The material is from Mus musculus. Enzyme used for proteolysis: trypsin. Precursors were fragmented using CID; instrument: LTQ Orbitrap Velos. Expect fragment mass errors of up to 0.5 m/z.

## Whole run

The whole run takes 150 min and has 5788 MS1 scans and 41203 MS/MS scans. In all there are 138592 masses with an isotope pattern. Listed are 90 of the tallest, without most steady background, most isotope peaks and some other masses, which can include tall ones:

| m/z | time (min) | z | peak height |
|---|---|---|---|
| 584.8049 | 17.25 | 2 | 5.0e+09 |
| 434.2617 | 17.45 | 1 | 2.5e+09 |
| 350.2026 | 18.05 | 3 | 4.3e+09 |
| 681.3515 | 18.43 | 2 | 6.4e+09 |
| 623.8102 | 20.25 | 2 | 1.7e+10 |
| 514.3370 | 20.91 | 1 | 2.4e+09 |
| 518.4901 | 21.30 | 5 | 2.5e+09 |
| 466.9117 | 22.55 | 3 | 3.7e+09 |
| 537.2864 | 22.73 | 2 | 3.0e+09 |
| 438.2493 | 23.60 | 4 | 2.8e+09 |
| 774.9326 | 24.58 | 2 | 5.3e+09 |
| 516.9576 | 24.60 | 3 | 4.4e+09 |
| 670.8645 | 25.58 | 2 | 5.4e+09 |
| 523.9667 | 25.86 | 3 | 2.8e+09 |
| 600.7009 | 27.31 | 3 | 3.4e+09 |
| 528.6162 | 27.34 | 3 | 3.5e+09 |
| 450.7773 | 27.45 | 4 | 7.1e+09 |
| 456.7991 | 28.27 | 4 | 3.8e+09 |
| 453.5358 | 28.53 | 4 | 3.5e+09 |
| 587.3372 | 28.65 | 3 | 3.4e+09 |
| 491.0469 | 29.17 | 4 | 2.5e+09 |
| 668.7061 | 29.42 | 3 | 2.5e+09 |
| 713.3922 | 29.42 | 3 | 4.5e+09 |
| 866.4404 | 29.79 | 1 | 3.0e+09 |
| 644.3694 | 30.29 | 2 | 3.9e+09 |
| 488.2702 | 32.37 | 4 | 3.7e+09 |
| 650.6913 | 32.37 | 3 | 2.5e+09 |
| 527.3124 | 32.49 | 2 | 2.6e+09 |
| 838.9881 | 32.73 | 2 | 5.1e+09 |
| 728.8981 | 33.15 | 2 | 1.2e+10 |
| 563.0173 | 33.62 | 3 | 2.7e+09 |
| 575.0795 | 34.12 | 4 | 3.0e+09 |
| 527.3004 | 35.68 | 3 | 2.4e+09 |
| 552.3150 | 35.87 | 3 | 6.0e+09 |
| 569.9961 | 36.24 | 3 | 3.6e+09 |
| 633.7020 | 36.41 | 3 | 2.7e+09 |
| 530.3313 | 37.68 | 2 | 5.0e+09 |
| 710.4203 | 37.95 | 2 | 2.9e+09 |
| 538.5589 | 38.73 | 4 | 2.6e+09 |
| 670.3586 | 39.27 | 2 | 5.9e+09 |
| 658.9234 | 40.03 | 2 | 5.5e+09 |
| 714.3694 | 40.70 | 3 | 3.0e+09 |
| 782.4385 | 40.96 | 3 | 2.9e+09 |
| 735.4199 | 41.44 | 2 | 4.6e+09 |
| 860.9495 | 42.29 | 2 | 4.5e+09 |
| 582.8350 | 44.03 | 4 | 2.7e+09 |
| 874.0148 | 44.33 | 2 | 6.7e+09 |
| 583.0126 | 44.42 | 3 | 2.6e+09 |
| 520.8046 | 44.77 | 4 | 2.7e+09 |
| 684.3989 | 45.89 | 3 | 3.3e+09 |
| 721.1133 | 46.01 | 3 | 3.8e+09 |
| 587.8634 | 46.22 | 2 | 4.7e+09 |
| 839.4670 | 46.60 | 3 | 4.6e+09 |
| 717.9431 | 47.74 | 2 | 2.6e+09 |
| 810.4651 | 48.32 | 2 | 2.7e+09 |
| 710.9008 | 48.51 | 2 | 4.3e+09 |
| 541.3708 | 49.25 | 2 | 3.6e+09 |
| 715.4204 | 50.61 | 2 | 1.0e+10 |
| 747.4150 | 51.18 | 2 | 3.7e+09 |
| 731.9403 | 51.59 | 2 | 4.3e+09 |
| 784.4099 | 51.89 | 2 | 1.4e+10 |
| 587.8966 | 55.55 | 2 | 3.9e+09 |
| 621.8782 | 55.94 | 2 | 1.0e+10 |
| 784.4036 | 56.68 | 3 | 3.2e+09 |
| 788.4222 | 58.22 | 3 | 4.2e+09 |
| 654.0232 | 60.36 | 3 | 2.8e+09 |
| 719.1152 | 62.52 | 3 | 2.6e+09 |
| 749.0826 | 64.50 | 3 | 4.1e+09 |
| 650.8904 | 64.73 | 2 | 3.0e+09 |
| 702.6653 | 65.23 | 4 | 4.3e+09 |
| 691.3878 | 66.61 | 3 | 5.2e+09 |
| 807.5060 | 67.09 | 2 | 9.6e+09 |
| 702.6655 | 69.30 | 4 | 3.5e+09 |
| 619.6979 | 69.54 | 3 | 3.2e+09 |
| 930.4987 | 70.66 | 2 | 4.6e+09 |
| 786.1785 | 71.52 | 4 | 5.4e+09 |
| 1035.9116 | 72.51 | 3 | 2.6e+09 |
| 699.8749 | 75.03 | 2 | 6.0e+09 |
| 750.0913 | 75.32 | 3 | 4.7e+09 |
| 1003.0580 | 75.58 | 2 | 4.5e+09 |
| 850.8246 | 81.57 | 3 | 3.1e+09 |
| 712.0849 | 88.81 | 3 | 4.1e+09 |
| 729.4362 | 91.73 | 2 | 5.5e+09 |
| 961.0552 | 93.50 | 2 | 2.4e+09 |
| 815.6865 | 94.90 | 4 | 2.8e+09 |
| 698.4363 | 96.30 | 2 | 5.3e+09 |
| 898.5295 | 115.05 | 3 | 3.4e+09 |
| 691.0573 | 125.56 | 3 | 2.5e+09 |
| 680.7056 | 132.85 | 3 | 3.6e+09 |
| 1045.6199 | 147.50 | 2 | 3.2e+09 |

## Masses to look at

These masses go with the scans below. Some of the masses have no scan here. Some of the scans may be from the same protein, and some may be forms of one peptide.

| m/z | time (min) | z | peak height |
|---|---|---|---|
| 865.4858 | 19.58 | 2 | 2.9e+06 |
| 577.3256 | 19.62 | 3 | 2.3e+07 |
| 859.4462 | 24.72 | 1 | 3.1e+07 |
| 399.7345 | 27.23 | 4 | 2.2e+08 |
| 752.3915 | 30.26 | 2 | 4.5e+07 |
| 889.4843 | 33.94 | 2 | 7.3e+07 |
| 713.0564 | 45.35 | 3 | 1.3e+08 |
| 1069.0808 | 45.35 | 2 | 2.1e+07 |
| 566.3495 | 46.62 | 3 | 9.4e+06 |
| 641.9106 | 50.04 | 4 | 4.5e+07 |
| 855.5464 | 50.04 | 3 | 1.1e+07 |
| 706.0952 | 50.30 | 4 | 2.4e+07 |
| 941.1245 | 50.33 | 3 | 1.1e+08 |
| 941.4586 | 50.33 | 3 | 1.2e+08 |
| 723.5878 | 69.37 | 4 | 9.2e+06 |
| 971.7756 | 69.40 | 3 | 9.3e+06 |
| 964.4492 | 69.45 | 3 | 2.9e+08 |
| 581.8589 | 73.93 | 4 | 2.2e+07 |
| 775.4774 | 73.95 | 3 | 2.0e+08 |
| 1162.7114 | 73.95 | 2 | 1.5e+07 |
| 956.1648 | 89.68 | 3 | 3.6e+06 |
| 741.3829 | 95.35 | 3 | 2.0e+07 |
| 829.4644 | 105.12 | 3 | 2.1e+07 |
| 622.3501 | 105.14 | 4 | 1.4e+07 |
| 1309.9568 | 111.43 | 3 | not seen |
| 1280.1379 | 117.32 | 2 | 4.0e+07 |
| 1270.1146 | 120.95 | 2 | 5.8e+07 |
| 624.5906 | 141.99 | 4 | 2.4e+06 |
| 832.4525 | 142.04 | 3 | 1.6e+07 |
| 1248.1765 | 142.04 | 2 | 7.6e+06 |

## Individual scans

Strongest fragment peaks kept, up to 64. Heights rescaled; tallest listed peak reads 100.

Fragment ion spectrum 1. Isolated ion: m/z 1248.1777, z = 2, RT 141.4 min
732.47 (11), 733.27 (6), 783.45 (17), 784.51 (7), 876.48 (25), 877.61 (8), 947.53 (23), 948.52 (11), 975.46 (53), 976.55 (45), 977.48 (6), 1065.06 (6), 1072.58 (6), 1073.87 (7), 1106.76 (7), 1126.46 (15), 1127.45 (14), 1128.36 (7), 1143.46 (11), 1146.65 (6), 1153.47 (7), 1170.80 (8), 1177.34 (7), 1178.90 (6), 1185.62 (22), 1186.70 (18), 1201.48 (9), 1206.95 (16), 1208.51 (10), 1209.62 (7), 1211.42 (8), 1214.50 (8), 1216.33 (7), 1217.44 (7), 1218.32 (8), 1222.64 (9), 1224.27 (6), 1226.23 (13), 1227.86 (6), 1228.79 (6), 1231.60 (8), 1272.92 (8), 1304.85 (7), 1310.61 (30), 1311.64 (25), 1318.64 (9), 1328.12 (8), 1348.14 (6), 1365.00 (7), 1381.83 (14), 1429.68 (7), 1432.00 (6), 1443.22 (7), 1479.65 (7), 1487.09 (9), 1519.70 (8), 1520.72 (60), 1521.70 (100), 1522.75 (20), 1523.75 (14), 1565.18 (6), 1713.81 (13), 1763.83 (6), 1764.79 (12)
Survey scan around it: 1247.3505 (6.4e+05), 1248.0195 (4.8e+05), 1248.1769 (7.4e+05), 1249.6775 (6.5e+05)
Suggested sequence: [TMT6plex]-YPLESGVPLPSPMDLMYK[TMT6plex]
Estimated confidence: fairly high
Peak identities:
732.47 11 b4
733.27 6 b4 isotope
783.45 17 y4
784.51 7 y4 isotope
876.48 25 b6
877.61 8 b6 isotope
947.53 23 a7
948.52 11 ?
975.46 53 b7
976.55 45 ?
977.48 6 ?
1065.06 6 ?
1072.58 6 b8
1073.87 7 ?
1106.76 7 ?
1126.46 15 y7
1127.45 14 y7 isotope
1128.36 7 ?
1143.46 11 ?
1146.65 6 ?
1153.47 7 ?
1170.80 8 ?
1177.34 7 ?
1178.90 6 ?
1185.62 22 b9
1186.70 18 b9 isotope
1201.48 9 ?
1206.95 16 ?
1208.51 10 ?
1209.62 7 ?
1211.42 8 ?
1214.50 8 ?
1216.33 7 ?
1217.44 7 ?
1218.32 8 ?
1222.64 9 ?
1224.27 6 ?
1226.23 13 ?
1227.86 6 ?
1228.79 6 ?
1231.60 8 ?
1272.92 8 ?
1304.85 7 ?
1310.61 30 y9
1311.64 25 y9 isotope
1318.64 9 ?
1328.12 8 ?
1348.14 6 ?
1365.00 7 ?
1381.83 14 ?
1429.68 7 ?
1432.00 6 ?
1443.22 7 ?
1479.65 7 ?
1487.09 9 ?
1519.70 8 ?
1520.72 60 y11
1521.70 100 ?
1522.75 20 ?
1523.75 14 ?
1565.18 6 ?
1713.81 13 ?
1763.83 6 y14
1764.79 12 ?

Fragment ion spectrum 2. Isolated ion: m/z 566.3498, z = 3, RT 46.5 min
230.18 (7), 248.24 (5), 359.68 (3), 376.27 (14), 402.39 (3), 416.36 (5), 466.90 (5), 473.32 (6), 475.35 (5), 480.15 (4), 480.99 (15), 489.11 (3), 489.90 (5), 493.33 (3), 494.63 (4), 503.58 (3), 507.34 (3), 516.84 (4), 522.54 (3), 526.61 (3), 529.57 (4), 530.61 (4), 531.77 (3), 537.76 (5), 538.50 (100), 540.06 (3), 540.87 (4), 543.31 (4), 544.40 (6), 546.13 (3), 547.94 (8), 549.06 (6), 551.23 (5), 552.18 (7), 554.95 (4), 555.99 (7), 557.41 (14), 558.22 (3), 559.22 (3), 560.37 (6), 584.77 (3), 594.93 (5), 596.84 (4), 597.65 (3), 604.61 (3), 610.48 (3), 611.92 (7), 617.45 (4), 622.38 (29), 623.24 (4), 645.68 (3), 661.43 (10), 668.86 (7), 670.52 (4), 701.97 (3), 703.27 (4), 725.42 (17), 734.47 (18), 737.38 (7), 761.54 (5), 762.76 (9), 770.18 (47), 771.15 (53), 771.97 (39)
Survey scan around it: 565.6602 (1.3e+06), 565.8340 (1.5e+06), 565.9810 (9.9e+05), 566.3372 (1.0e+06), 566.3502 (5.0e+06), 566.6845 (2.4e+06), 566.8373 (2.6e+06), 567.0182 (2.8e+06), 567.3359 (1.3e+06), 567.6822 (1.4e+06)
Suggested sequence: [TMT6plex]-MK[TMT6plex]LEDFVK[TMT6plex]
Estimated confidence: high
Peak identities:
230.18 7 ?
248.24 5 ?
359.68 3 ?
376.27 14 y1
402.39 3 ?
416.36 5 ?
466.90 5 ?
473.32 6 ?
475.35 5 y2
480.15 4 ?
480.99 15 b4(2+)
489.11 3 ?
489.90 5 ?
493.33 3 ?
494.63 4 ?
503.58 3 ?
507.34 3 ?
516.84 4 ?
522.54 3 ?
526.61 3 ?
529.57 4 ?
530.61 4 ?
531.77 3 ?
537.76 5 ?
538.50 100 b5(2+)
540.06 3 ?
540.87 4 ?
543.31 4 ?
544.40 6 ?
546.13 3 ?
547.94 8 ?
549.06 6 ?
551.23 5 ?
552.18 7 ?
554.95 4 ?
555.99 7 ?
557.41 14 ?
558.22 3 ?
559.22 3 ?
560.37 6 ?
584.77 3 ?
594.93 5 ?
596.84 4 ?
597.65 3 ?
604.61 3 ?
610.48 3 ?
611.92 7 ?
617.45 4 ?
622.38 29 y3
623.24 4 y3 isotope
645.68 3 ?
661.43 10 b7(2+)
668.86 7 ?
670.52 4 ?
701.97 3 ?
703.27 4 ?
725.42 17 ?
734.47 18 ?
737.38 7 y4
761.54 5 ?
762.76 9 ?
770.18 47 ?
771.15 53 ?
771.97 39 ?

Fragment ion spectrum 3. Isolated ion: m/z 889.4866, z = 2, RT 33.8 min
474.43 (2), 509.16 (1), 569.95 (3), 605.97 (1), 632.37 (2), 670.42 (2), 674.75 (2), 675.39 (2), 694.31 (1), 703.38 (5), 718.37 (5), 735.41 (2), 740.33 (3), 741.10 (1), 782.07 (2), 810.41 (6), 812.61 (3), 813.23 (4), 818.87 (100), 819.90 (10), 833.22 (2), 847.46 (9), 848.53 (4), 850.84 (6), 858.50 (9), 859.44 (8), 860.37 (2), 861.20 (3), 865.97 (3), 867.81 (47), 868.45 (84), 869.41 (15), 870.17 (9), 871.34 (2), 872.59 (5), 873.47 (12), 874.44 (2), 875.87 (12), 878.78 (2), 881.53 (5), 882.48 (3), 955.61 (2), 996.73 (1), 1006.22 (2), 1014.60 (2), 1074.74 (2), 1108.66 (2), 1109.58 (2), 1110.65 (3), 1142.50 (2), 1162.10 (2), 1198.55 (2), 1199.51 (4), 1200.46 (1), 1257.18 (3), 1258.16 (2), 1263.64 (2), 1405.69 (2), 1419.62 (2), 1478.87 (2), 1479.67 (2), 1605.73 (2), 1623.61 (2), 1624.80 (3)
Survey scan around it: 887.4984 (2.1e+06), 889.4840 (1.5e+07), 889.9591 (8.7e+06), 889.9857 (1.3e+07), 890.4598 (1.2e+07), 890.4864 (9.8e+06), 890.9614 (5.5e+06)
Suggested sequence: no peptide assigned

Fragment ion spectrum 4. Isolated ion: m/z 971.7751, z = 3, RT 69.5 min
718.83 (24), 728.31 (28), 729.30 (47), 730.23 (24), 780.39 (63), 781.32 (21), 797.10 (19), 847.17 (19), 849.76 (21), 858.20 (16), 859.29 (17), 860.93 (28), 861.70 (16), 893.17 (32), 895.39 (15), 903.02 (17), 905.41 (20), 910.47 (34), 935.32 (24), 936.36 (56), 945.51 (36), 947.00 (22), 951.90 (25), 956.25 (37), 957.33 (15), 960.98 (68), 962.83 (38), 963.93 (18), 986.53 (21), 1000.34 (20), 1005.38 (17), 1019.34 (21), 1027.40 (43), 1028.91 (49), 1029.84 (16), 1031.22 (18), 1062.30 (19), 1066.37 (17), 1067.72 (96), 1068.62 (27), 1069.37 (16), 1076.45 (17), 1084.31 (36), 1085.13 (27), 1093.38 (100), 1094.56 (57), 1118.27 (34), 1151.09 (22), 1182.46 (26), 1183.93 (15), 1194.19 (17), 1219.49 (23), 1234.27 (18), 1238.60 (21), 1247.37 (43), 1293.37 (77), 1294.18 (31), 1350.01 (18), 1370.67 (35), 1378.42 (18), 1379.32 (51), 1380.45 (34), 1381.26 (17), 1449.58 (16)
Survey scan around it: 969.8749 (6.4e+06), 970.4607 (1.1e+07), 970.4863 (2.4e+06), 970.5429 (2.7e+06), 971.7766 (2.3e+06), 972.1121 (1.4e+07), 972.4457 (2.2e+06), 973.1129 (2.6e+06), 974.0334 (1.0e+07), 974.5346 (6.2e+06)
Suggested sequence: [TMT6plex]-VGC[Nethylmaleimide]DESPSPSEQQVAQDTEEVFR + a sodium ion in place of a proton (+21.982 Da) (site open)
Estimated confidence: low
Peak identities:
718.83 24 ?
728.31 28 ?
729.30 47 b4
730.23 24 b4 isotope
780.39 63 y6
781.32 21 y6 isotope
797.10 19 b12(2+)
847.17 19 ?
849.76 21 ?
858.20 16 ?
859.29 17 ?
860.93 28 b13(2+)
861.70 16 ?
893.17 32 y15(2+)
895.39 15 y7
903.02 17 ?
905.41 20 ?
910.47 34 b14(2+)
935.32 24 ?
936.36 56 y16(2+)
945.51 36 b6
947.00 22 ?
951.90 25 ?
956.25 37 ?
957.33 15 ?
960.98 68 ?
962.83 38 ?
963.93 18 ?
986.53 21 ?
1000.34 20 ?
1005.38 17 ?
1019.34 21 ?
1027.40 43 ?
1028.91 49 y18(2+)
1029.84 16 ?
1031.22 18 ?
1062.30 19 ?
1066.37 17 ?
1067.72 96 b17(2+)
1068.62 27 ?
1069.37 16 ?
1076.45 17 y9-18
1084.31 36 ?
1085.13 27 ?
1093.38 100 y19(2+)
1094.56 57 ?
1118.27 34 b18(2+)
1151.09 22 ?
1182.46 26 b19(2+)
1183.93 15 ?
1194.19 17 ?
1219.49 23 ?
1234.27 18 ?
1238.60 21 ?
1247.37 43 b20(2+)
1293.37 77 y22(2+)
1294.18 31 ?
1350.01 18 ?
1370.67 35 ?
1378.42 18 ?
1379.32 51 ?
1380.45 34 ?
1381.26 17 ?
1449.58 16 y12

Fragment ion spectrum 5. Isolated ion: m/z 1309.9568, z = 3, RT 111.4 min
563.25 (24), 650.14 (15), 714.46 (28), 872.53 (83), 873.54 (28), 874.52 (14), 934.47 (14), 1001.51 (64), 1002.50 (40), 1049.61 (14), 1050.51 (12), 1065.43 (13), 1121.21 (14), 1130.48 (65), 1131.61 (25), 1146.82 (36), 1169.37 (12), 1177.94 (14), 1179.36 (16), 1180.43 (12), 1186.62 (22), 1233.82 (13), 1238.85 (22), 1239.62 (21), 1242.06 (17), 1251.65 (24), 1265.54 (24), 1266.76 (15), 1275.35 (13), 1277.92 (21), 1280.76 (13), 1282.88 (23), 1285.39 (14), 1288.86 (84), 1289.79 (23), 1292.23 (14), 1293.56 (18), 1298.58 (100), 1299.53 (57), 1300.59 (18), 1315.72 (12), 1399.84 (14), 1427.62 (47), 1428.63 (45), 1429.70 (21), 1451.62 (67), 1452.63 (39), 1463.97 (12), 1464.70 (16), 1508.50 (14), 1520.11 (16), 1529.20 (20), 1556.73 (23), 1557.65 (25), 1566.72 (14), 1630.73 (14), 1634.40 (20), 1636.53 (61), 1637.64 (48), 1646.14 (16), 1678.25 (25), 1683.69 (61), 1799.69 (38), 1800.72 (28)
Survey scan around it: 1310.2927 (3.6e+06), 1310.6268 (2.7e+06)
Suggested sequence: [TMT6plex]-LISDFEDTDGEGGAYTDNELEEPAEEPLVSSITR
Estimated confidence: fairly high
Peak identities:
563.25 24 y5
650.14 15 ?
714.46 28 y13(2+)
872.53 83 y8
873.54 28 y8 isotope
874.52 14 ?
934.47 14 b6
1001.51 64 y9
1002.50 40 y9 isotope
1049.61 14 ?
1050.51 12 ?
1065.43 13 b18(2+) or y19(2+)
1121.21 14 ?
1130.48 65 y10
1131.61 25 y10 isotope
1146.82 36 y20(2+)
1169.37 12 ?
1177.94 14 ?
1179.36 16 ?
1180.43 12 ?
1186.62 22 b20(2+)
1233.82 13 ?
1238.85 22 y23(2+)
1239.62 21 ?
1242.06 17 b21-18(2+)
1251.65 24 ?
1265.54 24 b9
1266.76 15 ?
1275.35 13 ?
1277.92 21 ?
1280.76 13 ?
1282.88 23 ?
1285.39 14 ?
1288.86 84 ?
1289.79 23 ?
1292.23 14 ?
1293.56 18 ?
1298.58 100 y12
1299.53 57 y12 isotope
1300.59 18 ?
1315.72 12 b22(2+)
1399.84 14 b24(2+)
1427.62 47 y13
1428.63 45 y13 isotope
1429.70 21 ?
1451.62 67 b11
1452.63 39 b11 isotope
1463.97 12 b25(2+)
1464.70 16 ?
1508.50 14 b12
1520.11 16 ?
1529.20 20 ?
1556.73 23 y14
1557.65 25 y14 isotope
1566.72 14 ?
1630.73 14 ?
1634.40 20 ?
1636.53 61 b14
1637.64 48 b14 isotope
1646.14 16 ?
1678.25 25 ?
1683.69 61 b29(2+)
1799.69 38 b15
1800.72 28 b15 isotope

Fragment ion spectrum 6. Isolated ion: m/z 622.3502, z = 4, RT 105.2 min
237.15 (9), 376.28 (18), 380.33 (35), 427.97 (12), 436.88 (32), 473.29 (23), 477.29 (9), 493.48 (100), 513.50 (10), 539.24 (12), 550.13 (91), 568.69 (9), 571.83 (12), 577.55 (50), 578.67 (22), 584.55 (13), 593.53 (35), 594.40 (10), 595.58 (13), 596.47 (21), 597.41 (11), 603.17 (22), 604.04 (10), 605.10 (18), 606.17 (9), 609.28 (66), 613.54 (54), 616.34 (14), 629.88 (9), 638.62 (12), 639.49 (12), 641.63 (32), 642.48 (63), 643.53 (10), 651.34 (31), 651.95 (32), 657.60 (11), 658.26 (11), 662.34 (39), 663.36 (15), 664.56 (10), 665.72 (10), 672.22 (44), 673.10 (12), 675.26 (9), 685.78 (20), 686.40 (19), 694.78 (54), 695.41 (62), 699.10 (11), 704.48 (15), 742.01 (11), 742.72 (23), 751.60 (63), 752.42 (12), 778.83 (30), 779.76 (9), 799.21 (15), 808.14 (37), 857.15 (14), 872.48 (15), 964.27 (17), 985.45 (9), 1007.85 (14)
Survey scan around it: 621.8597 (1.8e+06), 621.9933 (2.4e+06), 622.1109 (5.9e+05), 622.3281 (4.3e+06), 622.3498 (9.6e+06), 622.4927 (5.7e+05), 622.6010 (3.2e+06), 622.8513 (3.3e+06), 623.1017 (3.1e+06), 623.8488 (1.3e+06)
Suggested sequence: [TMT6plex]-TSPFPILLSFENHVDSPK[TMT6plex]
Estimated confidence: high
Peak identities:
237.15 9 ?
376.28 18 y1
380.33 35 ?
427.97 12 ?
436.88 32 ?
473.29 23 y2
477.29 9 ?
493.48 100 ?
513.50 10 y7(2+)
539.24 12 y12(3+)
550.13 91 ?
568.69 9 ?
571.83 12 ?
577.55 50 ?
578.67 22 ?
584.55 13 b9-18(2+)
593.53 35 b9(2+)
594.40 10 ?
595.58 13 ?
596.47 21 ?
597.41 11 ?
603.17 22 ?
604.04 10 ?
605.10 18 ?
606.17 9 ?
609.28 66 y14(3+)
613.54 54 ?
616.34 14 ?
629.88 9 ?
638.62 12 ?
639.49 12 ?
641.63 32 ?
642.48 63 ?
643.53 10 ?
651.34 31 y9(2+)
651.95 32 ?
657.60 11 ?
658.26 11 ?
662.34 39 b4
663.36 15 b4 isotope
664.56 10 ?
665.72 10 ?
672.22 44 ?
673.10 12 ?
675.26 9 y4
685.78 20 ?
686.40 19 ?
694.78 54 y10(2+)
695.41 62 ?
699.10 11 ?
704.48 15 ?
742.01 11 ?
742.72 23 ?
751.60 63 y11(2+)
752.42 12 ?
778.83 30 ?
779.76 9 ?
799.21 15 ?
808.14 37 y12(2+)
857.15 14 b13(2+)
872.48 15 b6
964.27 17 b15(2+)
985.45 9 b7
1007.85 14 b16(2+)

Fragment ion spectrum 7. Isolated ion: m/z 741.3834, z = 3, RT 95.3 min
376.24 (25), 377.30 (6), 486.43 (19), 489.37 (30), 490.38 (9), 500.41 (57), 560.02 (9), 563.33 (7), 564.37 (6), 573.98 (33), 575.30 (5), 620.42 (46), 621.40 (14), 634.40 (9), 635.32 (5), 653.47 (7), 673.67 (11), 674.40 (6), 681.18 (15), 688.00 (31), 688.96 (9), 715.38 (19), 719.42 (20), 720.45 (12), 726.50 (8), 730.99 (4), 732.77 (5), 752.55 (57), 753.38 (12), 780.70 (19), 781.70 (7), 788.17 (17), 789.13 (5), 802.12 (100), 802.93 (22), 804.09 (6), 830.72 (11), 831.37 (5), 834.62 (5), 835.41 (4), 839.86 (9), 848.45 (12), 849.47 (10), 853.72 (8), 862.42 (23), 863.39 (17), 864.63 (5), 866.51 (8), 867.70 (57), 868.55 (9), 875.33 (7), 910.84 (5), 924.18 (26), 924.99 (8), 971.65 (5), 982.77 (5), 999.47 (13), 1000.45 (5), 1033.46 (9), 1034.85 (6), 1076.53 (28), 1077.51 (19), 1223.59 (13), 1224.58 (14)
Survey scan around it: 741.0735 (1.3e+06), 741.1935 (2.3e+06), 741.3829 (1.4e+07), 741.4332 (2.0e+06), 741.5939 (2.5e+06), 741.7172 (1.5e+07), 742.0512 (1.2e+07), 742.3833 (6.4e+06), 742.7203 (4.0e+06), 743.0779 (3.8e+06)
Suggested sequence: [TMT6plex]-FGEAPMHFC[Nethylmaleimide]EVMLK[TMT6plex]
Estimated confidence: high
Peak identities:
376.24 25 y1
377.30 6 ?
486.43 19 ?
489.37 30 y2
490.38 9 y2 isotope
500.41 57 b7(2+)
560.02 9 ?
563.33 7 b3
564.37 6 ?
573.98 33 b8(2+)
575.30 5 ?
620.42 46 y3
621.40 14 y3 isotope
634.40 9 b4
635.32 5 ?
653.47 7 ?
673.67 11 ?
674.40 6 ?
681.18 15 y8(2+)
688.00 31 b9(2+)
688.96 9 ?
715.38 19 ?
719.42 20 y4
720.45 12 ?
726.50 8 ?
730.99 4 ?
732.77 5 ?
752.55 57 b10(2+)
753.38 12 ?
780.70 19 ?
781.70 7 ?
788.17 17 ?
789.13 5 ?
802.12 100 b11(2+)
802.93 22 ?
804.09 6 ?
830.72 11 y11(2+)
831.37 5 y5-17
834.62 5 ?
835.41 4 ?
839.86 9 ?
848.45 12 y5
849.47 10 ?
853.72 8 ?
862.42 23 b6
863.39 17 ?
864.63 5 ?
866.51 8 ?
867.70 57 b12(2+)
868.55 9 ?
875.33 7 ?
910.84 5 ?
924.18 26 b13(2+)
924.99 8 ?
971.65 5 ?
982.77 5 ?
999.47 13 b7
1000.45 5 b7 isotope
1033.46 9 ?
1034.85 6 ?
1076.53 28 y6
1077.51 19 y6 isotope
1223.59 13 y7
1224.58 14 ?

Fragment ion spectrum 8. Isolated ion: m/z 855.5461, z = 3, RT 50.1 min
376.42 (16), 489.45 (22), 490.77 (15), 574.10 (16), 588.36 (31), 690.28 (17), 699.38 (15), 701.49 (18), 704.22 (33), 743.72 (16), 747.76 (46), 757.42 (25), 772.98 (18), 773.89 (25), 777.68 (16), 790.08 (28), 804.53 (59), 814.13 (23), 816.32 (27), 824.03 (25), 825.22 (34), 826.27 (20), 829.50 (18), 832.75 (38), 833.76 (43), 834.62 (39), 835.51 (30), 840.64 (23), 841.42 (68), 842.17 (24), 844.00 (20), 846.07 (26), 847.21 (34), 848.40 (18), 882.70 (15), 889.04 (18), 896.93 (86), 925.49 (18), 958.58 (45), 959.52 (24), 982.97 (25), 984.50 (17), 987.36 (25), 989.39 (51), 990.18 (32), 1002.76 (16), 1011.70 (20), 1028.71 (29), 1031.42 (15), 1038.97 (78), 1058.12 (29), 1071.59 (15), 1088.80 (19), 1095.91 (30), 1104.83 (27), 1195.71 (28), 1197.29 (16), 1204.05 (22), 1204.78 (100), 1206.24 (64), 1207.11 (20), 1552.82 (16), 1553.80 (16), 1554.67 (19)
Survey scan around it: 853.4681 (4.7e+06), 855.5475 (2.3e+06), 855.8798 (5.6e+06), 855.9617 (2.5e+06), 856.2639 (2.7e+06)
Suggested sequence: [TMT6plex]-K[TMT6plex]K[TMT6plex]PFAFSLGQGQVIK[TMT6plex]
Estimated confidence: high
Peak identities:
376.42 16 y1
489.45 22 y2
490.77 15 ?
574.10 16 ?
588.36 31 y3
690.28 17 ?
699.38 15 y4-17
701.49 18 ?
704.22 33 b6(2+)
743.72 16 ?
747.76 46 b7(2+)
757.42 25 ?
772.98 18 ?
773.89 25 ?
777.68 16 ?
790.08 28 ?
804.53 59 ?
814.13 23 ?
816.32 27 ?
824.03 25 ?
825.22 34 ?
826.27 20 ?
829.50 18 ?
832.75 38 b9(2+)
833.76 43 ?
834.62 39 ?
835.51 30 ?
840.64 23 ?
841.42 68 ?
842.17 24 ?
844.00 20 ?
846.07 26 ?
847.21 34 ?
848.40 18 ?
882.70 15 ?
889.04 18 ?
896.93 86 b10(2+)
925.49 18 b11(2+)
958.58 45 y7
959.52 24 y7 isotope
982.97 25 ?
984.50 17 ?
987.36 25 ?
989.39 51 b12(2+)
990.18 32 ?
1002.76 16 ?
1011.70 20 ?
1028.71 29 ?
1031.42 15 ?
1038.97 78 b13(2+)
1058.12 29 ?
1071.59 15 y8
1088.80 19 ?
1095.91 30 ?
1104.83 27 ?
1195.71 28 ?
1197.29 16 ?
1204.05 22 ?
1204.78 100 ?
1206.24 64 ?
1207.11 20 ?
1552.82 16 ?
1553.80 16 ?
1554.67 19 ?

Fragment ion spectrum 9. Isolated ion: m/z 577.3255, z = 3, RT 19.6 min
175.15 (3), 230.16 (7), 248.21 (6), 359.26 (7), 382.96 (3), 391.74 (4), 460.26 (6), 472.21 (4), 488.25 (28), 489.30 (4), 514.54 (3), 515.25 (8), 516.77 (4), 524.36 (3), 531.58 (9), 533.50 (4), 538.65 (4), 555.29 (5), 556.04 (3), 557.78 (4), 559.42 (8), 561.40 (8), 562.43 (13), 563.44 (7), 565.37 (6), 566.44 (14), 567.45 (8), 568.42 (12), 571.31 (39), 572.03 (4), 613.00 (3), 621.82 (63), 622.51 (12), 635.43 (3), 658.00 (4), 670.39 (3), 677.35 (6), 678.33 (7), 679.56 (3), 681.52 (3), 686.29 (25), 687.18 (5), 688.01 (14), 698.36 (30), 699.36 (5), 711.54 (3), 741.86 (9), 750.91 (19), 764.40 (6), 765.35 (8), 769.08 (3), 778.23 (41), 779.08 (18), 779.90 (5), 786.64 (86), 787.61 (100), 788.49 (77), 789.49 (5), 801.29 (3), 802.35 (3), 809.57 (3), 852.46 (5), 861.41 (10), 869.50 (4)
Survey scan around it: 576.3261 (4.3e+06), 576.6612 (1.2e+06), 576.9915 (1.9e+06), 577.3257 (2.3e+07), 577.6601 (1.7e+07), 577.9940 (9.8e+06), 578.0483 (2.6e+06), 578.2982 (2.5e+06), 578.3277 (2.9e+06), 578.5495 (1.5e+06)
Suggested sequence: [TMT6plex]-EEPLYSSYK[TMT6plex]R
Estimated confidence: high
Peak identities:
175.15 3 y1
230.16 7 ?
248.21 6 ?
359.26 7 b1
382.96 3 ?
391.74 4 ?
460.26 6 a2
472.21 4 ?
488.25 28 b2
489.30 4 b2 isotope
514.54 3 ?
515.25 8 y2-17
516.77 4 y6(2+)
524.36 3 ?
531.58 9 ?
533.50 4 ?
538.65 4 ?
555.29 5 ?
556.04 3 ?
557.78 4 ?
559.42 8 ?
561.40 8 ?
562.43 13 ?
563.44 7 ?
565.37 6 ?
566.44 14 ?
567.45 8 ?
568.42 12 ?
571.31 39 parent-18(3+)
572.03 4 ?
613.00 3 ?
621.82 63 y8(2+)
622.51 12 ?
635.43 3 ?
658.00 4 ?
670.39 3 ?
677.35 6 ?
678.33 7 ?
679.56 3 ?
681.52 3 ?
686.29 25 y9(2+)
687.18 5 ?
688.01 14 ?
698.36 30 b4
699.36 5 b4 isotope
711.54 3 ?
741.86 9 ?
750.91 19 ?
764.40 6 y4-18
765.35 8 ?
769.08 3 ?
778.23 41 b9(2+)
779.08 18 ?
779.90 5 ?
786.64 86 ?
787.61 100 ?
788.49 77 ?
789.49 5 ?
801.29 3 ?
802.35 3 ?
809.57 3 ?
852.46 5 ?
861.41 10 b5
869.50 4 y5

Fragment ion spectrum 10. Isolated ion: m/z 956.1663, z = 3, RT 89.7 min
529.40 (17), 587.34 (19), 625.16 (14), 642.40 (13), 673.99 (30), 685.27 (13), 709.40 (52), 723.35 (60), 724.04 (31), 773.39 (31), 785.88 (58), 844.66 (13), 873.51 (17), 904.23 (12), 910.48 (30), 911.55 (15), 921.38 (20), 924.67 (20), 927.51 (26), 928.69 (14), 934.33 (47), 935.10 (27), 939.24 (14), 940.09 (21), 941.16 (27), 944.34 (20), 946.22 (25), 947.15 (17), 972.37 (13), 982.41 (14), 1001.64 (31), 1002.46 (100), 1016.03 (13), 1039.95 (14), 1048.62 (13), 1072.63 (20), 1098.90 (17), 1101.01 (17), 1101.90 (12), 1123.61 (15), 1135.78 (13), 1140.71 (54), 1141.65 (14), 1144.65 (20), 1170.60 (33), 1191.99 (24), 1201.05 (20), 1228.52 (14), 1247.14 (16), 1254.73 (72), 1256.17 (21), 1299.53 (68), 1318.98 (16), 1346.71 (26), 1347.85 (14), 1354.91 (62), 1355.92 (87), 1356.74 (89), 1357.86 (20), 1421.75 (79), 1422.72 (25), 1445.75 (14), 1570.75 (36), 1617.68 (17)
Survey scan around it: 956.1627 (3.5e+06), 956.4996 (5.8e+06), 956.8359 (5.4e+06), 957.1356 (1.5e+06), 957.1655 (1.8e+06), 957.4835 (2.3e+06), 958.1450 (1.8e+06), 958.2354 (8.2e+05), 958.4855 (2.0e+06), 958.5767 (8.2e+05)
Suggested sequence: [TMT6plex]-EC[Nethylmaleimide]PSRPPQPVPNSSSLLGSLFGSR
Estimated confidence: high
Peak identities:
529.40 17 ?
587.34 19 b2
625.16 14 ?
642.40 13 ?
673.99 30 b9(2+)
685.27 13 ?
709.40 52 ?
723.35 60 y7
724.04 31 ?
773.39 31 ?
785.88 58 ?
844.66 13 ?
873.51 17 y17(2+)
904.23 12 ?
910.48 30 b5-17
911.55 15 b5-17 isotope
921.38 20 ?
924.67 20 ?
927.51 26 b5
928.69 14 b5 isotope
934.33 47 ?
935.10 27 ?
939.24 14 ?
940.09 21 ?
941.16 27 ?
944.34 20 ?
946.22 25 ?
947.15 17 ?
972.37 13 ?
982.41 14 ?
1001.64 31 ?
1002.46 100 ?
1016.03 13 b16(2+)
1039.95 14 ?
1048.62 13 y20(2+)
1072.63 20 b17(2+)
1098.90 17 ?
1101.01 17 b18(2+)
1101.90 12 ?
1123.61 15 y11
1135.78 13 b19-18(2+)
1140.71 54 y22(2+)
1141.65 14 ?
1144.65 20 b19(2+)
1170.60 33 ?
1191.99 24 ?
1201.05 20 b20(2+)
1228.52 14 ?
1247.14 16 ?
1254.73 72 y23(2+)
1256.17 21 ?
1299.53 68 ?
1318.98 16 ?
1346.71 26 b9 or b23(2+)
1347.85 14 ?
1354.91 62 ?
1355.92 87 ?
1356.74 89 ?
1357.86 20 ?
1421.75 79 y14
1422.72 25 y14 isotope
1445.75 14 b10
1570.75 36 ?
1617.68 17 y16

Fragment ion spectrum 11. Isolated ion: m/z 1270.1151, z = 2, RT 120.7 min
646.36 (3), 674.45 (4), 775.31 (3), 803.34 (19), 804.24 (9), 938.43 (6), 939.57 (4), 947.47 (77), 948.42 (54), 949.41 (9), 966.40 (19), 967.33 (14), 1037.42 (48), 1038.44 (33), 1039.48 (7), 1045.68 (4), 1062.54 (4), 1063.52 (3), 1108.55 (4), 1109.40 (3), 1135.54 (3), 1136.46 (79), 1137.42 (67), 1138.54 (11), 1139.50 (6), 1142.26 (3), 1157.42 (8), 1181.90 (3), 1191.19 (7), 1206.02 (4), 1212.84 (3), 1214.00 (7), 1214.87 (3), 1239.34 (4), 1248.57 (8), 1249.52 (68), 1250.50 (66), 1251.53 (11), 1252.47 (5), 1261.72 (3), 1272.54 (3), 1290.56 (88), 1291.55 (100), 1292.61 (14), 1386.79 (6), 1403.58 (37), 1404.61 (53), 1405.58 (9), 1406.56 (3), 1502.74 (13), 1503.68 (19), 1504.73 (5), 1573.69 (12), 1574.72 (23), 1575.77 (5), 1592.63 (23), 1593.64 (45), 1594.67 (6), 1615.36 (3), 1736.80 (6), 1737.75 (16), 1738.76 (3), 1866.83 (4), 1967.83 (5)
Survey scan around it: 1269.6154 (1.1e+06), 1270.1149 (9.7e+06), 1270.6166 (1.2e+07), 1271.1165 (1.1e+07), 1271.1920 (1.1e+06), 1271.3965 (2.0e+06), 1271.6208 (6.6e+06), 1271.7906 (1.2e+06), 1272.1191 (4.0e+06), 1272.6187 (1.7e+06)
Suggested sequence: [TMT6plex]-DC[Nethylmaleimide]TEYAVLPMDGATLAEVMR
Estimated confidence: fairly high
Peak identities:
646.36 3 a3
674.45 4 b3
775.31 3 a4
803.34 19 b4
804.24 9 b4 isotope
938.43 6 a5
939.57 4 ?
947.47 77 y9
948.42 54 y9 isotope
949.41 9 ?
966.40 19 b5
967.33 14 b5 isotope
1037.42 48 b6
1038.44 33 b6 isotope
1039.48 7 ?
1045.68 4 ?
1062.54 4 y10
1063.52 3 ?
1108.55 4 a7
1109.40 3 ?
1135.54 3 ?
1136.46 79 b7
1137.42 67 b7 isotope
1138.54 11 ?
1139.50 6 ?
1142.26 3 ?
1157.42 8 ?
1181.90 3 ?
1191.19 7 ?
1206.02 4 ?
1212.84 3 ?
1214.00 7 ?
1214.87 3 ?
1239.34 4 ?
1248.57 8 ?
1249.52 68 b8
1250.50 66 b8 isotope
1251.53 11 ?
1252.47 5 ?
1261.72 3 ?
1272.54 3 y12-18
1290.56 88 y12
1291.55 100 ?
1292.61 14 ?
1386.79 6 ?
1403.58 37 y13
1404.61 53 ?
1405.58 9 ?
1406.56 3 ?
1502.74 13 y14
1503.68 19 ?
1504.73 5 ?
1573.69 12 y15
1574.72 23 b11-18
1575.77 5 b11-18 isotope
1592.63 23 b11
1593.64 45 ?
1594.67 6 ?
1615.36 3 ?
1736.80 6 y16
1737.75 16 ?
1738.76 3 ?
1866.83 4 ?
1967.83 5 ?

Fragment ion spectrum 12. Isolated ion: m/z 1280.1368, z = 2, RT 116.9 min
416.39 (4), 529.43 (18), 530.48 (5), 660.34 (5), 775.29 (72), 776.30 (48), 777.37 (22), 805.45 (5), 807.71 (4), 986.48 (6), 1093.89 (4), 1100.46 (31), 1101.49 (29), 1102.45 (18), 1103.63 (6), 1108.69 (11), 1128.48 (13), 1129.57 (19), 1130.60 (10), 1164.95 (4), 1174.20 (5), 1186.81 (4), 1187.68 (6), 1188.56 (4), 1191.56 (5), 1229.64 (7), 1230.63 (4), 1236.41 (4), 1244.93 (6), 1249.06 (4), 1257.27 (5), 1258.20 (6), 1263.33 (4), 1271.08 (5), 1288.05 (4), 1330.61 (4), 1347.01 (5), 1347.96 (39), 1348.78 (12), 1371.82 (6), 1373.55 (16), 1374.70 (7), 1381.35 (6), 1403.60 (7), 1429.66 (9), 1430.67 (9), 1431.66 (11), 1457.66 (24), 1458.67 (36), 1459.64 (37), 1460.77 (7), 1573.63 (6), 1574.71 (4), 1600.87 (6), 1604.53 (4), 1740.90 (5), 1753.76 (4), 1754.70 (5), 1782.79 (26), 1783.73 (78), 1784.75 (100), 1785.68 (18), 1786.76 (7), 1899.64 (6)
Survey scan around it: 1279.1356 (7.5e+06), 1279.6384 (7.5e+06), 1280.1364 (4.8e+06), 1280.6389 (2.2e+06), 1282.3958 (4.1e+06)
Suggested sequence: [TMT6plex]-GLEMDPIDC[Nethylmaleimide]TPPEYILPGSR at M+2
Estimated confidence: fairly high
Peak identities:
416.39 4 ?
529.43 18 y5 or b3
530.48 5 ?
660.34 5 b4
775.29 72 b5
776.30 48 ?
777.37 22 ?
805.45 5 y7
807.71 4 ?
986.48 6 ?
1093.89 4 ?
1100.46 31 b8
1101.49 29 ?
1102.45 18 ?
1103.63 6 ?
1108.69 11 ?
1128.48 13 y10
1129.57 19 ?
1130.60 10 ?
1164.95 4 ?
1174.20 5 ?
1186.81 4 ?
1187.68 6 ?
1188.56 4 ?
1191.56 5 ?
1229.64 7 y11
1230.63 4 y11 isotope
1236.41 4 ?
1244.93 6 ?
1249.06 4 ?
1257.27 5 ?
1258.20 6 ?
1263.33 4 ?
1271.08 5 ?
1288.05 4 ?
1330.61 4 ?
1347.01 5 ?
1347.96 39 ?
1348.78 12 ?
1371.82 6 ?
1373.55 16 ?
1374.70 7 ?
1381.35 6 ?
1403.60 7 ?
1429.66 9 b10
1430.67 9 b10 isotope
1431.66 11 ?
1457.66 24 y12
1458.67 36 ?
1459.64 37 ?
1460.77 7 ?
1573.63 6 ?
1574.71 4 ?
1600.87 6 ?
1604.53 4 ?
1740.90 5 ?
1753.76 4 ?
1754.70 5 ?
1782.79 26 y15
1783.73 78 ?
1784.75 100 ?
1785.68 18 ?
1786.76 7 ?
1899.64 6 ?

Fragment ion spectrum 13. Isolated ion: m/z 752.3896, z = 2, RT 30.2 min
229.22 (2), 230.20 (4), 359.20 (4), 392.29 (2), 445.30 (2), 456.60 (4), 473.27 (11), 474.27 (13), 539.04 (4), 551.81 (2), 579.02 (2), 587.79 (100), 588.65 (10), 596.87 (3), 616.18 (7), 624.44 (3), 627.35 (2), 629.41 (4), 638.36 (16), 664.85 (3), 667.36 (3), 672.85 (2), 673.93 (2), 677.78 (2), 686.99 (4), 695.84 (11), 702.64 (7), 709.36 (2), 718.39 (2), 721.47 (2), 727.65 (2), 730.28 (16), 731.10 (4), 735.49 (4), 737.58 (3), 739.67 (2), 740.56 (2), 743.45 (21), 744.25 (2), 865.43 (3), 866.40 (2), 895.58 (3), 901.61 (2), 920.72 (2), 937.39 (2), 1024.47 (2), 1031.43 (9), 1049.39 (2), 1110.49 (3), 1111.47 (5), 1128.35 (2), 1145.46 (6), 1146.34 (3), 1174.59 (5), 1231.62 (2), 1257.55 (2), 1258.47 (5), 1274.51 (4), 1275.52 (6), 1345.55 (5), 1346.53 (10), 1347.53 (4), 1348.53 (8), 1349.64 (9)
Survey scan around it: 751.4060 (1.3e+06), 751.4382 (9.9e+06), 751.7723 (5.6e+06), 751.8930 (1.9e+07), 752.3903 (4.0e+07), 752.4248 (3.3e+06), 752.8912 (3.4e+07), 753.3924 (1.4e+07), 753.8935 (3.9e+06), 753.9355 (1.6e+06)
Suggested sequence: [TMT6plex]-ENPGREFDTPL
Estimated confidence: fairly high
Peak identities:
229.22 2 ?
230.20 4 ?
359.20 4 b1
392.29 2 ?
445.30 2 ?
456.60 4 ?
473.27 11 b2
474.27 13 ?
539.04 4 ?
551.81 2 ?
579.02 2 ?
587.79 100 b8(2+)
588.65 10 ?
596.87 3 ?
616.18 7 ?
624.44 3 ?
627.35 2 ?
629.41 4 ?
638.36 16 b9(2+)
664.85 3 ?
667.36 3 ?
672.85 2 ?
673.93 2 ?
677.78 2 ?
686.99 4 ?
695.84 11 ?
702.64 7 ?
709.36 2 ?
718.39 2 ?
721.47 2 ?
727.65 2 ?
730.28 16 ?
731.10 4 ?
735.49 4 ?
737.58 3 ?
739.67 2 ?
740.56 2 ?
743.45 21 parent-18(2+)
744.25 2 ?
865.43 3 ?
866.40 2 ?
895.58 3 ?
901.61 2 ?
920.72 2 ?
937.39 2 ?
1024.47 2 ?
1031.43 9 y9
1049.39 2 ?
1110.49 3 ?
1111.47 5 ?
1128.35 2 ?
1145.46 6 y10
1146.34 3 y10 isotope
1174.59 5 b8
1231.62 2 ?
1257.55 2 b9-18
1258.47 5 b9-17
1274.51 4 ?
1275.52 6 b9
1345.55 5 ?
1346.53 10 ?
1347.53 4 ?
1348.53 8 ?
1349.64 9 ?

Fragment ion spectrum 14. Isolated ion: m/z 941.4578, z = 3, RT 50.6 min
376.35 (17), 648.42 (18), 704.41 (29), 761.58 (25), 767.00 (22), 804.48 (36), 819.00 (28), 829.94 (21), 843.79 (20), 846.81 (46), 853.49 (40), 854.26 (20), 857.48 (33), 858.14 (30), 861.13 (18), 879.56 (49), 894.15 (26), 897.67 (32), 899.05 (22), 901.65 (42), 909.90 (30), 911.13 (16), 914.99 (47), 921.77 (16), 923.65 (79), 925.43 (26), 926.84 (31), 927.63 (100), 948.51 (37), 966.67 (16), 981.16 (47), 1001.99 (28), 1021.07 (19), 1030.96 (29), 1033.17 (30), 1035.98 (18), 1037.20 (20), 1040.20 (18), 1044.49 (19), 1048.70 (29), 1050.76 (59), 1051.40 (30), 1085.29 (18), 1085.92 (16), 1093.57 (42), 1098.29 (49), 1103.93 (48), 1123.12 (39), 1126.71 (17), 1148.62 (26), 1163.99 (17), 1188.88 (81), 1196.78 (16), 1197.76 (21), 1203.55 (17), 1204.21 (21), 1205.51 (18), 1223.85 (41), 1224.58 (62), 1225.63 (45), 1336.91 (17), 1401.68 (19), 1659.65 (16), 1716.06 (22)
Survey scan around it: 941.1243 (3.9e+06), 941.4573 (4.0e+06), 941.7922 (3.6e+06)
Suggested sequence: [TMT6plex]-SEDSIGPEAGC[Nethylmaleimide]EEEGSSVSGLAK[TMT6plex] at M+1
Estimated confidence: medium
Peak identities:
376.35 17 y1
648.42 18 b4
704.41 29 y5
761.58 25 b5
767.00 22 ?
804.48 36 ?
819.00 28 ?
829.94 21 b13(2+)
843.79 20 ?
846.81 46 ?
853.49 40 ?
854.26 20 ?
857.48 33 ?
858.14 30 ?
861.13 18 ?
879.56 49 ?
894.15 26 ?
897.67 32 ?
899.05 22 ?
901.65 42 ?
909.90 30 ?
911.13 16 ?
914.99 47 ?
921.77 16 ?
923.65 79 ?
925.43 26 ?
926.84 31 ?
927.63 100 ?
948.51 37 ?
966.67 16 b16(2+)
981.16 47 ?
1001.99 28 ?
1021.07 19 ?
1030.96 29 y18(2+)
1033.17 30 ?
1035.98 18 ?
1037.20 20 ?
1040.20 18 ?
1044.49 19 b8
1048.70 29 ?
1050.76 59 b18-18(2+)
1051.40 30 ?
1085.29 18 ?
1085.92 16 ?
1093.57 42 ?
1098.29 49 ?
1103.93 48 ?
1123.12 39 ?
1126.71 17 ?
1148.62 26 ?
1163.99 17 ?
1188.88 81 y21(2+)
1196.78 16 ?
1197.76 21 ?
1203.55 17 ?
1204.21 21 ?
1205.51 18 ?
1223.85 41 b22(2+)
1224.58 62 ?
1225.63 45 ?
1336.91 17 ?
1401.68 19 ?
1659.65 16 ?
1716.06 22 ?

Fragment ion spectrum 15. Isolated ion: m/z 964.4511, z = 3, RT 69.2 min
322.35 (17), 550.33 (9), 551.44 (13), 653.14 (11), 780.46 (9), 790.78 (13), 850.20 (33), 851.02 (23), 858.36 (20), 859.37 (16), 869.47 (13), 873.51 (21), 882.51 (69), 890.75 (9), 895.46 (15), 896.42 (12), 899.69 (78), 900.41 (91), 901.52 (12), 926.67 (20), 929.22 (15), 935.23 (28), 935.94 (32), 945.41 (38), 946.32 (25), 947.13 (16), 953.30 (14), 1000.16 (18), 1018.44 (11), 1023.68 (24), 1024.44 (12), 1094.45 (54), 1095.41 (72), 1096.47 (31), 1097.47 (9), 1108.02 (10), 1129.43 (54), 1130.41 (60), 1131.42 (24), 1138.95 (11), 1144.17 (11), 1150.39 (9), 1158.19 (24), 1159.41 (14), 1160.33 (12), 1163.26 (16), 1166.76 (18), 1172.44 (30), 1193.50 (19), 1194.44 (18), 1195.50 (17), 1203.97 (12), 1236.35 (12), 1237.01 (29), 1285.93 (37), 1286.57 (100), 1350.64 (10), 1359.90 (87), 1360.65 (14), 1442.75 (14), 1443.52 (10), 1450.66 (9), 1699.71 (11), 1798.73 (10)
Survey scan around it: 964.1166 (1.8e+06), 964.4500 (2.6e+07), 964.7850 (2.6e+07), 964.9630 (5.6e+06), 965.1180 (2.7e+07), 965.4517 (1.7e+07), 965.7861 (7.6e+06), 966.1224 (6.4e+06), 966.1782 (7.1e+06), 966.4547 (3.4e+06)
Suggested sequence: [TMT6plex]-VGC[Nethylmaleimide]DESPSPSEQQVAQDTEEVFR
Estimated confidence: high
Peak identities:
322.35 17 ?
550.33 9 y4
551.44 13 ?
653.14 11 ?
780.46 9 y6
790.78 13 ?
850.20 33 b13(2+)
851.02 23 ?
858.36 20 b5
859.37 16 ?
869.47 13 ?
873.51 21 ?
882.51 69 ?
890.75 9 ?
895.46 15 y7
896.42 12 ?
899.69 78 b14(2+)
900.41 91 ?
901.52 12 ?
926.67 20 ?
929.22 15 ?
935.23 28 b15(2+)
935.94 32 ?
945.41 38 b6
946.32 25 b6 isotope
947.13 16 ?
953.30 14 ?
1000.16 18 ?
1018.44 11 ?
1023.68 24 ?
1024.44 12 ?
1094.45 54 y9
1095.41 72 ?
1096.47 31 ?
1097.47 9 ?
1108.02 10 ?
1129.43 54 b8
1130.41 60 ?
1131.42 24 ?
1138.95 11 ?
1144.17 11 ?
1150.39 9 ?
1158.19 24 ?
1159.41 14 ?
1160.33 12 ?
1163.26 16 ?
1166.76 18 ?
1172.44 30 ?
1193.50 19 y10
1194.44 18 y10 isotope
1195.50 17 ?
1203.97 12 ?
1236.35 12 b20(2+)
1237.01 29 ?
1285.93 37 b21(2+)
1286.57 100 ?
1350.64 10 ?
1359.90 87 ?
1360.65 14 ?
1442.75 14 b11
1443.52 10 ?
1450.66 9 ?
1699.71 11 ?
1798.73 10 ?

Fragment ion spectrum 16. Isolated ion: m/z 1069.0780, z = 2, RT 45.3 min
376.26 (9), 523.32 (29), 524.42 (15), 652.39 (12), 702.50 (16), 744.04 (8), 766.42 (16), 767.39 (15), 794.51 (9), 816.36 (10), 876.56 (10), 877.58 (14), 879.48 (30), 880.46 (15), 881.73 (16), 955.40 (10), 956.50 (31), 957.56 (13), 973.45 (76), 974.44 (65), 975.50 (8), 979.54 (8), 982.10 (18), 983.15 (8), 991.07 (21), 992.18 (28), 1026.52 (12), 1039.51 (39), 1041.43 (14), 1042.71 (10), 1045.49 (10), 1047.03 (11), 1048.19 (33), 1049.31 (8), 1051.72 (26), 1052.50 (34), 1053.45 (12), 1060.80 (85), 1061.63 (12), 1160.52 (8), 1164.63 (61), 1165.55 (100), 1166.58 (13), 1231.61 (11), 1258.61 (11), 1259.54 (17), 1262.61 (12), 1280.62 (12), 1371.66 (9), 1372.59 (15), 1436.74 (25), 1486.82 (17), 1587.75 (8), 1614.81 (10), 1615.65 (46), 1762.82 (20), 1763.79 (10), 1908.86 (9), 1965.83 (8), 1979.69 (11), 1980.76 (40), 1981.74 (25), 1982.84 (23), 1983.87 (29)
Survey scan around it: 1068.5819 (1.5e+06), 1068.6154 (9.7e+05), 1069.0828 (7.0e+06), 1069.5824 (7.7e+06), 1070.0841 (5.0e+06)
Suggested sequence: [TMT6plex]-SQQERDWVLNEFK[TMT6plex]
Estimated confidence: high
Peak identities:
376.26 9 y1
523.32 29 y2
524.42 15 ?
652.39 12 y3
702.50 16 ?
744.04 8 ?
766.42 16 y4
767.39 15 ?
794.51 9 ?
816.36 10 ?
876.56 10 ?
877.58 14 ?
879.48 30 y5
880.46 15 y5 isotope
881.73 16 ?
955.40 10 b6-18
956.50 31 b6-17
957.56 13 b6-17 isotope
973.45 76 b6
974.44 65 ?
975.50 8 ?
979.54 8 ?
982.10 18 ?
983.15 8 ?
991.07 21 ?
992.18 28 ?
1026.52 12 ?
1039.51 39 ?
1041.43 14 ?
1042.71 10 ?
1045.49 10 ?
1047.03 11 ?
1048.19 33 ?
1049.31 8 ?
1051.72 26 ?
1052.50 34 ?
1053.45 12 ?
1060.80 85 ?
1061.63 12 ?
1160.52 8 ?
1164.63 61 y7
1165.55 100 ?
1166.58 13 ?
1231.61 11 ?
1258.61 11 b8
1259.54 17 ?
1262.61 12 y8-17
1280.62 12 ?
1371.66 9 b9
1372.59 15 ?
1436.74 25 ?
1486.82 17 ?
1587.75 8 ?
1614.81 10 b11
1615.65 46 ?
1762.82 20 ?
1763.79 10 ?
1908.86 9 ?
1965.83 8 ?
1979.69 11 ?
1980.76 40 ?
1981.74 25 ?
1982.84 23 ?
1983.87 29 ?

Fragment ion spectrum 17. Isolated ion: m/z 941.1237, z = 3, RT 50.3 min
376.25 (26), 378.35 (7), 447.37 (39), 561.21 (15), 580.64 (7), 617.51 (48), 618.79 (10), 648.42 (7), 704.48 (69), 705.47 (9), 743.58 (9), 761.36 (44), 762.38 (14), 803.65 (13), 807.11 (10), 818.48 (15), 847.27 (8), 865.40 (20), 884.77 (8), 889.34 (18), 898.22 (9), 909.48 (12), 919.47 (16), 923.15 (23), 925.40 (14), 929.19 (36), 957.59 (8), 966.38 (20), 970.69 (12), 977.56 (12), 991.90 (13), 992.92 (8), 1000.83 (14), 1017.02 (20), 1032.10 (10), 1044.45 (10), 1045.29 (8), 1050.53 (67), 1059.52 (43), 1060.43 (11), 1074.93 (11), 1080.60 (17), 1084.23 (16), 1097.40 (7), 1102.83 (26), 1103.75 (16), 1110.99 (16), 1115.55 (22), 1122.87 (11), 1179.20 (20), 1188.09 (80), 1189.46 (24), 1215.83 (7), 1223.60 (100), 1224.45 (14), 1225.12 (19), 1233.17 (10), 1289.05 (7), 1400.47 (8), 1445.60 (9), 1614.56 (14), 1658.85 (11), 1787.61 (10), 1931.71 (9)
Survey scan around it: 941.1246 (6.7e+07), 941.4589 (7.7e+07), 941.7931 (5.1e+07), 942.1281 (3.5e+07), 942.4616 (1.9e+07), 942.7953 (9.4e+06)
Suggested sequence: [TMT6plex]-SEDSIGPEAGC[Nethylmaleimide]EEEGSSVSGLAK[TMT6plex]
Estimated confidence: high
Peak identities:
376.25 26 y1
378.35 7 ?
447.37 39 y2
561.21 15 b3
580.64 7 ?
617.51 48 y4
618.79 10 ?
648.42 7 b4
704.48 69 y5
705.47 9 y5 isotope
743.58 9 ?
761.36 44 b5
762.38 14 b5 isotope
803.65 13 y6
807.11 10 ?
818.48 15 b6
847.27 8 ?
865.40 20 ?
884.77 8 ?
889.34 18 y15(2+)
898.22 9 ?
909.48 12 ?
919.47 16 ?
923.15 23 b15(2+)
925.40 14 ?
929.19 36 ?
957.59 8 b16-18(2+)
966.38 20 b16(2+)
970.69 12 ?
977.56 12 y8
991.90 13 ?
992.92 8 ?
1000.83 14 ?
1017.02 20 ?
1032.10 10 ?
1044.45 10 b8
1045.29 8 b8 isotope
1050.53 67 b18-18(2+)
1059.52 43 b18(2+)
1060.43 11 ?
1074.93 11 ?
1080.60 17 ?
1084.23 16 ?
1097.40 7 b9-18
1102.83 26 b19(2+)
1103.75 16 ?
1110.99 16 ?
1115.55 22 b9
1122.87 11 ?
1179.20 20 b21-18(2+)
1188.09 80 b21(2+)
1189.46 24 ?
1215.83 7 ?
1223.60 100 b22(2+)
1224.45 14 ?
1225.12 19 ?
1233.17 10 ?
1289.05 7 ?
1400.47 8 b11
1445.60 9 ?
1614.56 14 ?
1658.85 11 b13
1787.61 10 ?
1931.71 9 b16

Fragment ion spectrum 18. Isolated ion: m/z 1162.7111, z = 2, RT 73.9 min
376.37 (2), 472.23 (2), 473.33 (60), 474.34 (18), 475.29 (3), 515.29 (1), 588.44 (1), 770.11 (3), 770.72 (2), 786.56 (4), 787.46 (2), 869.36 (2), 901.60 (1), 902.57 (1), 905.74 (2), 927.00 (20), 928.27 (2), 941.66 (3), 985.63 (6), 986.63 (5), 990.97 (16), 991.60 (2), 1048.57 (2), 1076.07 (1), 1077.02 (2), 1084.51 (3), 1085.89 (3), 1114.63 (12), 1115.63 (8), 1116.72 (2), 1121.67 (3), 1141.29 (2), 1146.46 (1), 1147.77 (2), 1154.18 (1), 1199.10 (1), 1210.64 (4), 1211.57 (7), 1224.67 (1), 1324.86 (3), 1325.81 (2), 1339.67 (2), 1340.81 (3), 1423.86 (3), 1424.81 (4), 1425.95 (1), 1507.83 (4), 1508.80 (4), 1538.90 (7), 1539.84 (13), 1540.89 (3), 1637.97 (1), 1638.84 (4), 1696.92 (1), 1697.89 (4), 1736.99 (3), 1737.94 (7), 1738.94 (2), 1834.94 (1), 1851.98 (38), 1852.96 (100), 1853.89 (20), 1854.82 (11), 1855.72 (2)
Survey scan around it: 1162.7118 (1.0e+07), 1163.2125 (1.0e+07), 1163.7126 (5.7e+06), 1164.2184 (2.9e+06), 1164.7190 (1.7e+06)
Suggested sequence: [TMT6plex]-DVAIK[TMT6plex]EPLVDVVDPK[TMT6plex]
Estimated confidence: high
Peak identities:
376.37 2 y1
472.23 2 ?
473.33 60 y2
474.34 18 y2 isotope
475.29 3 ?
515.29 1 b3
588.44 1 ?
770.11 3 ?
770.72 2 ?
786.56 4 y5
787.46 2 y5 isotope
869.36 2 ?
901.60 1 ?
902.57 1 ?
905.74 2 ?
927.00 20 b13(2+)
928.27 2 ?
941.66 3 ?
985.63 6 b5
986.63 5 b5 isotope
990.97 16 y14(2+)
991.60 2 ?
1048.57 2 ?
1076.07 1 ?
1077.02 2 ?
1084.51 3 ?
1085.89 3 ?
1114.63 12 b6
1115.63 8 b6 isotope
1116.72 2 ?
1121.67 3 ?
1141.29 2 ?
1146.46 1 ?
1147.77 2 ?
1154.18 1 ?
1199.10 1 ?
1210.64 4 y9
1211.57 7 b7
1224.67 1 ?
1324.86 3 b8
1325.81 2 b8 isotope
1339.67 2 ?
1340.81 3 ?
1423.86 3 b9
1424.81 4 ?
1425.95 1 ?
1507.83 4 ?
1508.80 4 ?
1538.90 7 b10
1539.84 13 ?
1540.89 3 ?
1637.97 1 b11
1638.84 4 ?
1696.92 1 ?
1697.89 4 ?
1736.99 3 b12
1737.94 7 ?
1738.94 2 ?
1834.94 1 ?
1851.98 38 b13
1852.96 100 ?
1853.89 20 ?
1854.82 11 ?
1855.72 2 ?

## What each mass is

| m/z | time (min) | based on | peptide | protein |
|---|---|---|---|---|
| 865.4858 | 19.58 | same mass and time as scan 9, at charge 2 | [TMT6plex]-EEPLYSSYK[TMT6plex]R | Ano10 |
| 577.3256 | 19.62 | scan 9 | [TMT6plex]-EEPLYSSYK[TMT6plex]R | Ano10 |
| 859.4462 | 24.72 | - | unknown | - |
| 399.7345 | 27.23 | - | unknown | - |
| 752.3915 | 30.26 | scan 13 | [TMT6plex]-ENPGREFDTPL | Plcb1 |
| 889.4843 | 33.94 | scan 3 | unknown | - |
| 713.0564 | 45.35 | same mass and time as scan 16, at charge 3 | [TMT6plex]-SQQERDWVLNEFK[TMT6plex] | Ddx5 |
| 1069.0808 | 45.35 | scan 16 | [TMT6plex]-SQQERDWVLNEFK[TMT6plex] | Ddx5 |
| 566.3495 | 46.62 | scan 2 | [TMT6plex]-MK[TMT6plex]LEDFVK[TMT6plex] | Iqsec1 |
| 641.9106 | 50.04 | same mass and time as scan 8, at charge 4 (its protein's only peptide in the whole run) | [TMT6plex]-K[TMT6plex]K[TMT6plex]PFAFSLGQGQVIK[TMT6plex] | Fkbp5 (rests on one peptide) |
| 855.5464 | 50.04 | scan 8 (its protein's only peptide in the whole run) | [TMT6plex]-K[TMT6plex]K[TMT6plex]PFAFSLGQGQVIK[TMT6plex] | Fkbp5 (rests on one peptide) |
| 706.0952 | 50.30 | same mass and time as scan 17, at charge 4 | [TMT6plex]-SEDSIGPEAGC[Nethylmaleimide]EEEGSSVSGLAK[TMT6plex] | Cluh |
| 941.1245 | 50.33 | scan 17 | [TMT6plex]-SEDSIGPEAGC[Nethylmaleimide]EEEGSSVSGLAK[TMT6plex] | Cluh |
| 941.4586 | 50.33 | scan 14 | [TMT6plex]-SEDSIGPEAGC[Nethylmaleimide]EEEGSSVSGLAK[TMT6plex] at M+1 (uncertain) | Cluh, if the peptide is right |
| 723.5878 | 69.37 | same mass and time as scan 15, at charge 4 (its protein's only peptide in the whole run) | [TMT6plex]-VGC[Nethylmaleimide]DESPSPSEQQVAQDTEEVFR | Bak1 (rests on one peptide) |
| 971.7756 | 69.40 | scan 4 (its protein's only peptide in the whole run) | [TMT6plex]-VGC[Nethylmaleimide]DESPSPSEQQVAQDTEEVFR, carrying a sodium ion in place of a proton (+21.982 Da) at an undetermined site (only a guess) | Bak1, if the peptide is right (rests on one peptide) |
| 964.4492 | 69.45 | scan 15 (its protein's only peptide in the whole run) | [TMT6plex]-VGC[Nethylmaleimide]DESPSPSEQQVAQDTEEVFR | Bak1 (rests on one peptide) |
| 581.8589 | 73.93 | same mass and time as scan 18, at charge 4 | [TMT6plex]-DVAIK[TMT6plex]EPLVDVVDPK[TMT6plex] | Prmt1 |
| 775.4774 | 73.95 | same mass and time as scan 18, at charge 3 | [TMT6plex]-DVAIK[TMT6plex]EPLVDVVDPK[TMT6plex] | Prmt1 |
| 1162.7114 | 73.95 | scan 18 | [TMT6plex]-DVAIK[TMT6plex]EPLVDVVDPK[TMT6plex] | Prmt1 |
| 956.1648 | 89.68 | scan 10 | [TMT6plex]-EC[Nethylmaleimide]PSRPPQPVPNSSSLLGSLFGSR | Iqsec1 |
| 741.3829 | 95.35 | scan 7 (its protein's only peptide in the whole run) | [TMT6plex]-FGEAPMHFC[Nethylmaleimide]EVMLK[TMT6plex] | Anapc2 (rests on one peptide) |
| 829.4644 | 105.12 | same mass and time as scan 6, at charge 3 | [TMT6plex]-TSPFPILLSFENHVDSPK[TMT6plex] | Plcb1 |
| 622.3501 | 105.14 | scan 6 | [TMT6plex]-TSPFPILLSFENHVDSPK[TMT6plex] | Plcb1 |
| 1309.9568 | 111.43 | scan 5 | [TMT6plex]-LISDFEDTDGEGGAYTDNELEEPAEEPLVSSITR | Tjp2 |
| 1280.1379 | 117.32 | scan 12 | [TMT6plex]-GLEMDPIDC[Nethylmaleimide]TPPEYILPGSR at M+2 | Cluh |
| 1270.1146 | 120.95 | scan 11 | [TMT6plex]-DC[Nethylmaleimide]TEYAVLPMDGATLAEVMR | Cluh |
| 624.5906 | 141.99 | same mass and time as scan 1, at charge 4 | [TMT6plex]-YPLESGVPLPSPMDLMYK[TMT6plex] | Plcb1 |
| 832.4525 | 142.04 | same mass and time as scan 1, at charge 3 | [TMT6plex]-YPLESGVPLPSPMDLMYK[TMT6plex] | Plcb1 |
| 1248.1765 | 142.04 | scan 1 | [TMT6plex]-YPLESGVPLPSPMDLMYK[TMT6plex] | Plcb1 |

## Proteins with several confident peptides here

- Scans 1, 6 and 13: 3 peptides of 1-phosphatidylinositol 4,5-bisphosphate phosphodiesterase beta-1 (Plcb1, Q9Z1B3). These scans cover residues 402-419, 444-461 and 1206-1216 of its 1216 residues.
- Scans 2 and 10: 2 peptides of IQ motif and Sec7 domain 1 (Iqsec1, E9PUA3). These scans cover residues 661-668 and 951-974 of its 1099 residues.
- Scans 11, 12 and 17: 3 peptides of Clustered mitochondria protein homolog (Cluh, Q5SW19). These scans cover residues 176-195, 655-677 and 763-782 of its 1315 residues. Scan 14 may belong here too.